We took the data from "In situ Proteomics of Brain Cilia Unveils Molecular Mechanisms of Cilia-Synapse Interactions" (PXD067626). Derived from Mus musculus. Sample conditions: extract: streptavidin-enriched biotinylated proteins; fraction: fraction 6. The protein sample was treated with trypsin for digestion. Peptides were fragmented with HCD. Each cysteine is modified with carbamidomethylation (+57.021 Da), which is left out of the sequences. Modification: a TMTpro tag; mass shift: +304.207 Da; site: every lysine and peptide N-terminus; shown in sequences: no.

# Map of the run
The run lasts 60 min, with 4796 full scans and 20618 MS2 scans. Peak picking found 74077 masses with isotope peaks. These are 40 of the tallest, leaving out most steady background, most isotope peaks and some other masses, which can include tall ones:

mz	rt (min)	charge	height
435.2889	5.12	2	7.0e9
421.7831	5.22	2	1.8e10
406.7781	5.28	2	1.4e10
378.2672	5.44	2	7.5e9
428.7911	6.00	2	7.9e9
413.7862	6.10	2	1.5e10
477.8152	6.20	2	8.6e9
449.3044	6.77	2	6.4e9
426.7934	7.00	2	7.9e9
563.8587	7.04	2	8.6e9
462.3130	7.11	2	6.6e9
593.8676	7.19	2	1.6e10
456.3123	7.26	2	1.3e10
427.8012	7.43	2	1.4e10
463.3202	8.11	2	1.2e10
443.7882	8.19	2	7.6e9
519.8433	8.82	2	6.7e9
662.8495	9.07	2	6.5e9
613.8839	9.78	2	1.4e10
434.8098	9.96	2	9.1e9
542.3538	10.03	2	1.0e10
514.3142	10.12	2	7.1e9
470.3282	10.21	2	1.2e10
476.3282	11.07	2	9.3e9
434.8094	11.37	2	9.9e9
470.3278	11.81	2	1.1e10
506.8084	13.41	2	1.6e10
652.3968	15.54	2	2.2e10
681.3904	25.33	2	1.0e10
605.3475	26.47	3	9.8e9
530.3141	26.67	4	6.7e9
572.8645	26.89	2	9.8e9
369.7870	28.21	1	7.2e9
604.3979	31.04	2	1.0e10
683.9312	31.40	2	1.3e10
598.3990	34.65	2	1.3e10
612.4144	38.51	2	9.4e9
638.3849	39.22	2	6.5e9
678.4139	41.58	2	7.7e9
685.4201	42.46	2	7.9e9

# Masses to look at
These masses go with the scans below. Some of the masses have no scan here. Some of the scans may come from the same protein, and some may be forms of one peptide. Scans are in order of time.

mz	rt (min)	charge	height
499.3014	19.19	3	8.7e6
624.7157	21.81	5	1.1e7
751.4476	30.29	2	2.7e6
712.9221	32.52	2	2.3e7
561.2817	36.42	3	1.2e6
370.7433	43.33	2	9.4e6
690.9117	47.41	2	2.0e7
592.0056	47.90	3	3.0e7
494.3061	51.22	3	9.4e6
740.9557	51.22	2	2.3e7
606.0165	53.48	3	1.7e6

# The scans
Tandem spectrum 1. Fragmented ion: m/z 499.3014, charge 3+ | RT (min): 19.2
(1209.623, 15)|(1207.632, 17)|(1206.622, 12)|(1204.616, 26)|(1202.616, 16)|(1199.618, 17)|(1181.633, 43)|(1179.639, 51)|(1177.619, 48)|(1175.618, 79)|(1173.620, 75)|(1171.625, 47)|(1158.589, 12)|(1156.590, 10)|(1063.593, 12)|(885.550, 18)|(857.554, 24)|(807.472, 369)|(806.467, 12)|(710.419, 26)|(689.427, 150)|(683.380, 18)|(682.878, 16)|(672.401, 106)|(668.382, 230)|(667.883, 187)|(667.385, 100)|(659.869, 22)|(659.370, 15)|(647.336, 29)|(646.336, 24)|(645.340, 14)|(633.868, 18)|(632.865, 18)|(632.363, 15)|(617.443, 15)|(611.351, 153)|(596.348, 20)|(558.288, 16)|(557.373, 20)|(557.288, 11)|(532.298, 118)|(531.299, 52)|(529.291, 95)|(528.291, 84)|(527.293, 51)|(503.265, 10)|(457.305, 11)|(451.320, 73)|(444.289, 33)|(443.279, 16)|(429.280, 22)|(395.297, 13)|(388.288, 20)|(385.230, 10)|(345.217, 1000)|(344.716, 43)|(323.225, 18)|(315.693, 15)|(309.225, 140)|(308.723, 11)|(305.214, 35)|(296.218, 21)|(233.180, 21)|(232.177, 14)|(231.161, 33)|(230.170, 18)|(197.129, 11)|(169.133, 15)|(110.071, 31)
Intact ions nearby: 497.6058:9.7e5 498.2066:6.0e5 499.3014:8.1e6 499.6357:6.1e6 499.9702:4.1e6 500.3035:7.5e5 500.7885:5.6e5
Candidate: RIDPVCK - almost certain
Ions assigned:
- b3 2+, 345.217
- y4, 807.472
- y2, 611.351
- b3, 689.427
- b3-NH3, 672.401
- y1, 451.320
- intact tag, 305.214
- b1 2+, 231.161
- y3, 710.419
- a5, 857.554
- b2-NH3, 557.373
- b5, 885.550
- b5 2+, 443.279
- int. PV-CO, 169.133
- int. PV, 197.129
- b4-NH3 2+, 385.230

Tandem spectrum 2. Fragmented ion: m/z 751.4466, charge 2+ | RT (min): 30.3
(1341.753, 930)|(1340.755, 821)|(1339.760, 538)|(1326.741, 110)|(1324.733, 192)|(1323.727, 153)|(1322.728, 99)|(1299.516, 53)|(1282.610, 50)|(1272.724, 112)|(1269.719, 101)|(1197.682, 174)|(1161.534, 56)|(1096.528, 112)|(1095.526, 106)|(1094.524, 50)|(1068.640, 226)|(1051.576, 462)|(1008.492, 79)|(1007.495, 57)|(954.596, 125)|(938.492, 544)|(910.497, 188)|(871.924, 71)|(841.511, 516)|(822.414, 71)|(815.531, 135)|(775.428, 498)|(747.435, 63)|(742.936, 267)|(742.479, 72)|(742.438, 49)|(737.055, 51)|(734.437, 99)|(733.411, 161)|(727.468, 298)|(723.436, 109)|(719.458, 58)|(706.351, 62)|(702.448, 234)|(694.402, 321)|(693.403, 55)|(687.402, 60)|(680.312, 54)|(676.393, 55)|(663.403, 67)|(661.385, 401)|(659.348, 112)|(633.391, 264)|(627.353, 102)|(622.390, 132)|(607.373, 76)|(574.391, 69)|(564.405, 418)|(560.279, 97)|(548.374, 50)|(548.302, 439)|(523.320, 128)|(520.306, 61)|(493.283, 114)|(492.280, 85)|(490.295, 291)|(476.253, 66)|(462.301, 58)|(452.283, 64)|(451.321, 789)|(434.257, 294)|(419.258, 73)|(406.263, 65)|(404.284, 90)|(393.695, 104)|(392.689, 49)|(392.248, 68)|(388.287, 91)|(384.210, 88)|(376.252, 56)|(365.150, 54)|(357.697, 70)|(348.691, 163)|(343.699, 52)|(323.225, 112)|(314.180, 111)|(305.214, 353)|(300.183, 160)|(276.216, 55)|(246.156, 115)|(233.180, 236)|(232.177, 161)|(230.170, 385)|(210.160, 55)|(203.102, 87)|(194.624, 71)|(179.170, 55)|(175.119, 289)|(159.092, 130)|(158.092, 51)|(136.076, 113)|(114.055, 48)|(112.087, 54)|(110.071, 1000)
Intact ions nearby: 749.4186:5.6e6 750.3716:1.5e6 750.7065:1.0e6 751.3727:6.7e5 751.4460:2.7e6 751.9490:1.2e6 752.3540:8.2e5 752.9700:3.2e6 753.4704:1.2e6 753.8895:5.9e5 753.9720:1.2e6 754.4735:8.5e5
Candidate: ENINYLK - almost certain
Ions assigned:
- y1, 451.321
- b5, 938.492
- y4, 841.511
- b4, 775.428
- b6, 1051.576
- b2, 548.302
- y2, 564.405
- b3, 661.385
- intact tag, 305.214
- y3, 727.468
- b1, 434.257
- prec-NH3 2+, 742.936
- a3, 633.391
- y6, 1068.640
- a5, 910.497
- y5, 954.596
- imm(Y), 136.076
- a1, 406.263
- a4, 747.435
- a2, 520.306
- prec-H2O 2+, 742.438

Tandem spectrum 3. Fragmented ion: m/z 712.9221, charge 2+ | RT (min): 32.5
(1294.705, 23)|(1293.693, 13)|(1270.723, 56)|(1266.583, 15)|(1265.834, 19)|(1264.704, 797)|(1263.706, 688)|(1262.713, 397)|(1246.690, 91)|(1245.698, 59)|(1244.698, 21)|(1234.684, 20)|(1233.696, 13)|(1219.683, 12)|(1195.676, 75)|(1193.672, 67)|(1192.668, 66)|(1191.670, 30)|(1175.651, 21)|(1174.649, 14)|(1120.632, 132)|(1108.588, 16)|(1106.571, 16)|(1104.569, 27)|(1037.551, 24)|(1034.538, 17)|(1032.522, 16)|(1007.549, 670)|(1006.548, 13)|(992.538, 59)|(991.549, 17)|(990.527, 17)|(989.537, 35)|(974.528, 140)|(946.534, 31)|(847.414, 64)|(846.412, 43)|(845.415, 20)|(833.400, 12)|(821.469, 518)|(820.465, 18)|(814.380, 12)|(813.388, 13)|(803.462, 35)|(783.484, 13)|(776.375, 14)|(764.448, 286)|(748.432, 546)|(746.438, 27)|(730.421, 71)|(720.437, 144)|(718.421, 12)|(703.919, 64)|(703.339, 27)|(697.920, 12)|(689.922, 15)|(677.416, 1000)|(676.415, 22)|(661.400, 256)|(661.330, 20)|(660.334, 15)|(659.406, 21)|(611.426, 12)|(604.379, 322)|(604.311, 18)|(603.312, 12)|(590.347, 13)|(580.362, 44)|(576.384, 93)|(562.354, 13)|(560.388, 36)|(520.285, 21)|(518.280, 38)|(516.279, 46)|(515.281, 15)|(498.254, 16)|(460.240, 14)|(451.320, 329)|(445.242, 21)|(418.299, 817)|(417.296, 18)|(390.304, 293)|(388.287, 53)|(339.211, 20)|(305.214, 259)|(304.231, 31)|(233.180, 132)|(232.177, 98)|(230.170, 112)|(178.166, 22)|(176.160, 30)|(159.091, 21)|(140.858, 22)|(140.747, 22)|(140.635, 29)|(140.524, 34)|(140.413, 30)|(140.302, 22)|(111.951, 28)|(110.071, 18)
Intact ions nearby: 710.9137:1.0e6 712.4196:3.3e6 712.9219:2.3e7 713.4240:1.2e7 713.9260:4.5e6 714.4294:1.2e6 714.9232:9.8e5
Candidate: LWGSPEK - almost certain
Ions assigned:
- y3, 677.416
- b1, 418.299
- y6, 1007.549
- b4, 748.432
- y5, 821.469
- y1, 451.320
- b2, 604.379
- a1, 390.304
- y4, 764.448
- intact tag, 305.214
- b3, 661.400
- a4, 720.437
- b6, 974.528
- a2, 576.384
- b4-H2O, 730.421
- prec-H2O 2+, 703.919
- y2, 580.362
- y5-H2O, 803.462
- y6-H2O, 989.537
- a6, 946.534
- y4-H2O, 746.438
- y3-H2O, 659.406
- imm(W), 159.091
- y6-NH3, 990.527
- y2-H2O, 562.354

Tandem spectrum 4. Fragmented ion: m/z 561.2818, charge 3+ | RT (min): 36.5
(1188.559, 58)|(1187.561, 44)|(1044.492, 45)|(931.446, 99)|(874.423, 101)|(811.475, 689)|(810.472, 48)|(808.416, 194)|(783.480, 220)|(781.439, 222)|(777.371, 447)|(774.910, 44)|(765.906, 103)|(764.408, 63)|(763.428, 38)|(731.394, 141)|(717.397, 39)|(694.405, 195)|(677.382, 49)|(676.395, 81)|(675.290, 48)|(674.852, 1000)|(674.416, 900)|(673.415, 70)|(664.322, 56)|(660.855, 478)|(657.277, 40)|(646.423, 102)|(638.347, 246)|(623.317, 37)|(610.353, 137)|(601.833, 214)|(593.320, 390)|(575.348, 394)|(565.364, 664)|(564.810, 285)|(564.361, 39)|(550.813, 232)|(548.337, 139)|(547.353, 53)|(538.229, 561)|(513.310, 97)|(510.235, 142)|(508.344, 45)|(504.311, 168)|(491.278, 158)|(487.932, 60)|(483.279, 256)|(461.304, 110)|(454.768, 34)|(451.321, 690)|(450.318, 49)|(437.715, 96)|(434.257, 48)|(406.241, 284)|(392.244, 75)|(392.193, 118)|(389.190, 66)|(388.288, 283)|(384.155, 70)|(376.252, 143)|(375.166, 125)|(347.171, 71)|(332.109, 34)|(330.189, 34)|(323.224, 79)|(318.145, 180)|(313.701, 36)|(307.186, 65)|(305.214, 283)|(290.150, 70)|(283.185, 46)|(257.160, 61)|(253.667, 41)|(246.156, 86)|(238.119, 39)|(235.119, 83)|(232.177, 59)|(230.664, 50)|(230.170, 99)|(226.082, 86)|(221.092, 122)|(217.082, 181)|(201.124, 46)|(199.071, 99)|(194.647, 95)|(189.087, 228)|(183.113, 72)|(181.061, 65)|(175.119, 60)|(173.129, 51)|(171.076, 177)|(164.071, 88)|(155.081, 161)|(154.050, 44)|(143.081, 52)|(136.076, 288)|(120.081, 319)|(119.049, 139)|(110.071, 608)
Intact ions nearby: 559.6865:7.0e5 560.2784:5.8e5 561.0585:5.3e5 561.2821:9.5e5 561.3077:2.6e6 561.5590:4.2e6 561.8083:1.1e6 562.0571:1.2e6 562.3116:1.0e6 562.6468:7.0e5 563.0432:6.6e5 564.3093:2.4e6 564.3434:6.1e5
Candidate: EGFP[Oxidation]GPP[Oxidation]GFMGPR - about even
Ions assigned:
- y7, 777.371
- imm(F), 120.081
- intact tag, 305.214
- b3, 638.347
- b5, 808.416
- b2, 491.278
- a3, 610.353
- y8, 874.423
- y9, 931.446
- y8 2+, 437.715
- y7 2+, 389.190
- y1, 175.119
- y6, 664.322
- b1, 434.257
- y10, 1044.492

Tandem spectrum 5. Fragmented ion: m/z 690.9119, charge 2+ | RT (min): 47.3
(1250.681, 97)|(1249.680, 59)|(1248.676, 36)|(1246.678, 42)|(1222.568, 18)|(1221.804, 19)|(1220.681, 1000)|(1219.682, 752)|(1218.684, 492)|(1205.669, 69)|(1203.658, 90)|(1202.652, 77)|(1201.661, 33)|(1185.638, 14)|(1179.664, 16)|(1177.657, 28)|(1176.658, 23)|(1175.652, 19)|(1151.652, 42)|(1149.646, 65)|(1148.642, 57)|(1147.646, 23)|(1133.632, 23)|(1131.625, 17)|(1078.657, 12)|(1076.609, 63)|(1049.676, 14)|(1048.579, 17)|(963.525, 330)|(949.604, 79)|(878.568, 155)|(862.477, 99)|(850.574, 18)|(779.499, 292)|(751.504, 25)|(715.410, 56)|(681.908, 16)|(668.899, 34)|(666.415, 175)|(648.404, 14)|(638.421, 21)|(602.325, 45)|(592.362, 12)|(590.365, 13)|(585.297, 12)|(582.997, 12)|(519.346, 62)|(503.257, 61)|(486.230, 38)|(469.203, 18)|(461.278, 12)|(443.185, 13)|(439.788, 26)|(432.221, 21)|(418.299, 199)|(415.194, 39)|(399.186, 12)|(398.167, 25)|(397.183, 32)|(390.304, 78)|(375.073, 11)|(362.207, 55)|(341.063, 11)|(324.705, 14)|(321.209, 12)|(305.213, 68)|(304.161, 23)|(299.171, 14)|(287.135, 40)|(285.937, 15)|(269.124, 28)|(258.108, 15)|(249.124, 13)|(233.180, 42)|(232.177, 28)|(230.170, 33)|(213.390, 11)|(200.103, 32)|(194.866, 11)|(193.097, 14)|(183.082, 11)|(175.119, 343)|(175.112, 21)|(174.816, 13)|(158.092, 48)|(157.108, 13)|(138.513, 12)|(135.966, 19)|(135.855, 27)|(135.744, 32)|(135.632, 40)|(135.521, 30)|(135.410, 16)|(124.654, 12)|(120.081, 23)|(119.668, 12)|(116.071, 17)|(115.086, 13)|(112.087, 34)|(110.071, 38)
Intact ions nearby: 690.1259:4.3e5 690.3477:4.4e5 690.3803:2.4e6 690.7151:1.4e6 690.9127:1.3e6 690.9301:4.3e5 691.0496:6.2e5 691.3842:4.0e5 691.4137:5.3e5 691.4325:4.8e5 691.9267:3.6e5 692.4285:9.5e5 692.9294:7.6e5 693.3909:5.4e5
Candidate: ITFLVAQER - almost certain
Ions assigned:
- y1, 175.119
- y8, 963.525
- b4, 779.499
- b1, 418.299
- b3, 666.415
- b5, 878.568
- y7, 862.477
- b6, 949.604
- a1, 390.304
- intact tag, 305.213
- b2, 519.346
- y4, 503.257
- y6, 715.410
- int. TFL, 362.207
- y1-NH3, 158.092
- y5, 602.325
- y2-NH3, 287.135
- y3-NH3, 415.194
- y4-NH3, 486.230
- imm(R-NH3), 112.087
- a4, 751.504
- imm(F), 120.081
- y2, 304.161
- a3, 638.421
- y3, 432.221
- a5, 850.574
- prec-H2O 2+, 681.908
- int. VAQ, 299.171
- b3-H2O, 648.404
- y1-H2O, 157.108
- int. TFLV, 461.278
- y5-NH3, 585.297

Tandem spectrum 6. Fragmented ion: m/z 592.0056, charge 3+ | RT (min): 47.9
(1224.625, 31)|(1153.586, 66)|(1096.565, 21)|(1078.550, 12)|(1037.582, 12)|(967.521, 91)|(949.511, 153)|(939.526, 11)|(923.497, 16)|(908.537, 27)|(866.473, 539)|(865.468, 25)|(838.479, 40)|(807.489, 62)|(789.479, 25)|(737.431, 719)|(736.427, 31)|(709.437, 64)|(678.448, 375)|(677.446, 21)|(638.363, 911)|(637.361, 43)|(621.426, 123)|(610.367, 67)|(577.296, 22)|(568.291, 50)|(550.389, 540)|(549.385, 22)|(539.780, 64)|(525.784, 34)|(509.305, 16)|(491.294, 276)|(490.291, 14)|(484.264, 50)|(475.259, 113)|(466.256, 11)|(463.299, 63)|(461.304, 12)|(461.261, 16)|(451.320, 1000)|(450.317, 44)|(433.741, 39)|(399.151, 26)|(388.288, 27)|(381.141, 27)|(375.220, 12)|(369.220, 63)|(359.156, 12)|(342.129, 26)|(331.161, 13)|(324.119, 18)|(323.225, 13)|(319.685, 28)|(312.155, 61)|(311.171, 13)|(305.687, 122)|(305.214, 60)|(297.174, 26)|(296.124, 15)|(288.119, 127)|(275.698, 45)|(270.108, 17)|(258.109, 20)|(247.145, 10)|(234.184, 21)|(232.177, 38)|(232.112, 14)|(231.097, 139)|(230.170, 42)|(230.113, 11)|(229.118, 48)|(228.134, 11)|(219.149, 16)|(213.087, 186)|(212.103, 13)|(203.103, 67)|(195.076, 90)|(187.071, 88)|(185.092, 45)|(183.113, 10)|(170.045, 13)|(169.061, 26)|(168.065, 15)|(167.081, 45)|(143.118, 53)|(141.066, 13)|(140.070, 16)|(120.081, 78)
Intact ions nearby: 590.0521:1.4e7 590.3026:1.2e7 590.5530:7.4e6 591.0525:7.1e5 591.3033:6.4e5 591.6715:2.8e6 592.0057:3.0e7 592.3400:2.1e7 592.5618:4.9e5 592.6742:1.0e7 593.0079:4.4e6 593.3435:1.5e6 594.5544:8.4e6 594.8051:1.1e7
Candidate: WFVETEGAVK - almost certain
Ions assigned:
- y1, 451.320
- b2, 638.363
- b3, 737.431
- y2, 550.389
- b4, 866.473
- y4, 678.448
- b1, 491.294
- int. ET-H2O, 213.087
- b5-H2O, 949.511
- int. ET, 231.097
- int. TEG, 288.119
- y3, 621.426
- b5, 967.521
- int. EG, 187.071
- imm(F), 120.081
- int. ET-CO, 203.103
- a2, 610.367
- b7, 1153.586
- a3, 709.437
- a1, 463.299
- y5, 807.489
- intact tag, 305.214
- int. VE, 229.118
- y2 2+, 275.698
- a4, 838.479
- b8, 1224.625
- y6, 908.537
- int. EG-H2O, 169.061
- y5-H2O, 789.479
- b6, 1096.565
- int. EGA, 258.109
- int. TEG-H2O, 270.108
- int. FV-CO, 219.149
- y7, 1037.582
- b6-H2O, 1078.550
- int. TEGA, 359.156
- a5, 939.526
- int. GAV, 228.134
- int. FV, 247.145

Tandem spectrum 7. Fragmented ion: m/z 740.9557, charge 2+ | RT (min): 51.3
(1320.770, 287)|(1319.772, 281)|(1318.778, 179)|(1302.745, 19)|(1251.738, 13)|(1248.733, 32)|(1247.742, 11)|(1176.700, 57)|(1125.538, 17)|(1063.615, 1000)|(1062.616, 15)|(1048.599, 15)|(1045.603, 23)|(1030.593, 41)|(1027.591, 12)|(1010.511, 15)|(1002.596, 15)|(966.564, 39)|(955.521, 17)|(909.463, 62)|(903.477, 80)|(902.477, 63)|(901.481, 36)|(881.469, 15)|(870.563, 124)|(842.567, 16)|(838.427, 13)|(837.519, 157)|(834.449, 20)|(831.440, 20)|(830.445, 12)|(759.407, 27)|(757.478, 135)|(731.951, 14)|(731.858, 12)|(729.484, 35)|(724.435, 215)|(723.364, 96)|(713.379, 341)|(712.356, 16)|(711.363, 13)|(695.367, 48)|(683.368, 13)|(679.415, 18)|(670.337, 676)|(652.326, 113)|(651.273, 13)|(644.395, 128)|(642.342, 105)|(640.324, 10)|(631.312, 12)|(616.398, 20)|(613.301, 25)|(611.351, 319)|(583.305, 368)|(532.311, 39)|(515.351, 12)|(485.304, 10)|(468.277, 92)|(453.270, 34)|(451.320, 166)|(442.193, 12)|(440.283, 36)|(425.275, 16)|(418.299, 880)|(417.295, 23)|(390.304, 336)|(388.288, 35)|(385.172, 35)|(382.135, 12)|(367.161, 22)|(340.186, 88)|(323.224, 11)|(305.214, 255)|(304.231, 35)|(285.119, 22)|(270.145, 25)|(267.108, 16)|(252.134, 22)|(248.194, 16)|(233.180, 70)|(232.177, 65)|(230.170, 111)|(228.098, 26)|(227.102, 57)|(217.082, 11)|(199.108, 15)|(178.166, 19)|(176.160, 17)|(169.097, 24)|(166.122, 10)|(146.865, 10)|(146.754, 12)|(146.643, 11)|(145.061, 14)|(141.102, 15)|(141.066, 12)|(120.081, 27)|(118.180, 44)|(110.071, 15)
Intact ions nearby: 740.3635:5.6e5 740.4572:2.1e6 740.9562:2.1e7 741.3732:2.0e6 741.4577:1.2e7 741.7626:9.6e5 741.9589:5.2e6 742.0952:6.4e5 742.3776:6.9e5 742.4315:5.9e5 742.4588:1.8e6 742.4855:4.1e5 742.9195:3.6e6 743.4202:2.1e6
Candidate: LPELLCK - almost certain
Ions assigned:
- y6, 1063.615
- b1, 418.299
- a1, 390.304
- y2, 611.351
- intact tag, 305.214
- y3, 724.435
- y1, 451.320
- y4, 837.519
- b4, 757.478
- b3, 644.395
- b5, 870.563
- int. PEL, 340.186
- int. PE, 227.102
- b6, 1030.593
- y6 2+, 532.311
- y5, 966.564
- a4, 729.484
- int. PELL, 453.270
- int. PELLC, 613.301
- y6-H2O, 1045.603
- a3, 616.398
- a5, 842.567
- int. PE-CO, 199.108
- a6, 1002.596
- prec-H2O 2+, 731.951
- b2, 515.351

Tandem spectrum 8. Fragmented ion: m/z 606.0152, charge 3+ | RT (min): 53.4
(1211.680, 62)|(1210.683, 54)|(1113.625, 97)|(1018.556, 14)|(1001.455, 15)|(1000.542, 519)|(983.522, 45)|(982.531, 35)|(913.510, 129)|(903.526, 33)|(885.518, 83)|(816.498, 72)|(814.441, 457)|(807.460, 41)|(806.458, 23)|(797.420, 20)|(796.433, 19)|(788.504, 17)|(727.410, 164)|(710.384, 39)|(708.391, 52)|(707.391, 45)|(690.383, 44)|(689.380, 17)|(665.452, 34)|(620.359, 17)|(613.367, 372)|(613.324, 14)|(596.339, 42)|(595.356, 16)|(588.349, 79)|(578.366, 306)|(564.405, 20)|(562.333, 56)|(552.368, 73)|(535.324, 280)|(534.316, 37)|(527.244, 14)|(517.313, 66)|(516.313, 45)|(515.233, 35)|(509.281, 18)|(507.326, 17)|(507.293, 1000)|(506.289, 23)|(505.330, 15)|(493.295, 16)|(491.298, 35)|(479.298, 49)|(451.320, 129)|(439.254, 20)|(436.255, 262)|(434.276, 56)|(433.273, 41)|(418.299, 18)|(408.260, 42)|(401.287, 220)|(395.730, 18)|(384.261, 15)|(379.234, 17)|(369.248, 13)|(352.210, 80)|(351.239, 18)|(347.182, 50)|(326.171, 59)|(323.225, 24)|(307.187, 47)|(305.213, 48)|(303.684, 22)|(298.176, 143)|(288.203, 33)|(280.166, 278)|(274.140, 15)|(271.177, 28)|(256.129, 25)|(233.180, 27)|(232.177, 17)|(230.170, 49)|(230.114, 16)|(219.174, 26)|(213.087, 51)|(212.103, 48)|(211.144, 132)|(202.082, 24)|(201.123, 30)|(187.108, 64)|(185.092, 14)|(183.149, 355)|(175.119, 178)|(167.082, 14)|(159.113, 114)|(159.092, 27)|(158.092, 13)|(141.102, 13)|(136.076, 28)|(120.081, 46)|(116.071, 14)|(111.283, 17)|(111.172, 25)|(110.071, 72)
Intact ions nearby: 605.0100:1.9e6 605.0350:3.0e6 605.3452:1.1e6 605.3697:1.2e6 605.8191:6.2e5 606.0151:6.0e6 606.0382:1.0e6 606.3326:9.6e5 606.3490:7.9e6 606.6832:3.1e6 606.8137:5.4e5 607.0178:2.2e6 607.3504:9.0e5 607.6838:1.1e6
Candidate: MAVPISVSNPDLLR - almost certain
Ions assigned:
- b2, 507.293
- y9, 1000.542
- y7, 814.441
- y5, 613.367
- int. PI-CO, 183.149
- a3, 578.366
- int. PIS-H2O, 280.166
- b1, 436.255
- y3, 401.287
- y1, 175.119
- y6, 727.410
- int. PIS, 298.176
- int. PI, 211.144
- y8, 913.510
- int. SV-CO, 159.113
- y10, 1113.625
- b6-H2O, 885.518
- b3-H2O, 588.349
- b5, 816.498
- int. SV, 187.108
- y11 isotope, 1211.680
- int. PDL, 326.171
- y11, 1210.683
- int. PD, 213.087
- a2, 479.298
- int. NP, 212.103
- intact tag, 305.213
- y5 2+, 307.187
- y4, 516.313
- y9-NH3, 983.522
- a1, 408.260
- y5-NH3, 596.339
- y6-NH3, 710.384
- y9-H2O, 982.531
- y2, 288.203
- b6, 903.526
- int. IS, 201.123
- y2-NH3, 271.177
- int. SVS-H2O, 256.129
- int. SN, 202.082
- y7-NH3, 797.420
- int. PDLL, 439.254
- y7-H2O, 796.433
- a5, 788.504
- y5-H2O, 595.356
- y3-NH3, 384.261
- int. SVS, 274.140
- int. PD-CO, 185.092
- y1-NH3, 158.092

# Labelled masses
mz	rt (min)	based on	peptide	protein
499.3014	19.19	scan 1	RIDPVCK	Acacb
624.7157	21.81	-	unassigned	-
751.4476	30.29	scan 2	ENINYLK	Acacb
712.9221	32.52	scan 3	LWGSPEK	Acacb
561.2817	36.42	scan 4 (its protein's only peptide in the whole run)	EGFP[Oxidation]GPP[Oxidation]GFMGPR (only a guess)	Col4a2, if the peptide is right (rests on one peptide)
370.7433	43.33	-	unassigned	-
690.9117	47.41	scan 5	ITFLVAQER	Acacb
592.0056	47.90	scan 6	WFVETEGAVK	Acacb
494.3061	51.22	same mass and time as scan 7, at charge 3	LPELLCK	Acacb
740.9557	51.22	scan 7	LPELLCK	Acacb
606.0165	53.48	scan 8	MAVPISVSNPDLLR	Acacb

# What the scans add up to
- Scans 1, 2, 3, 5, 6, 7 and 8: 7 peptides of Acetyl-CoA carboxylase 2 (Acacb, E9Q4Z2). These scans cover residues 350-356, 1325-1338, 1451-1459, 1721-1727, 2240-2246, 2352-2361 and 2391-2397 of its 2448 residues.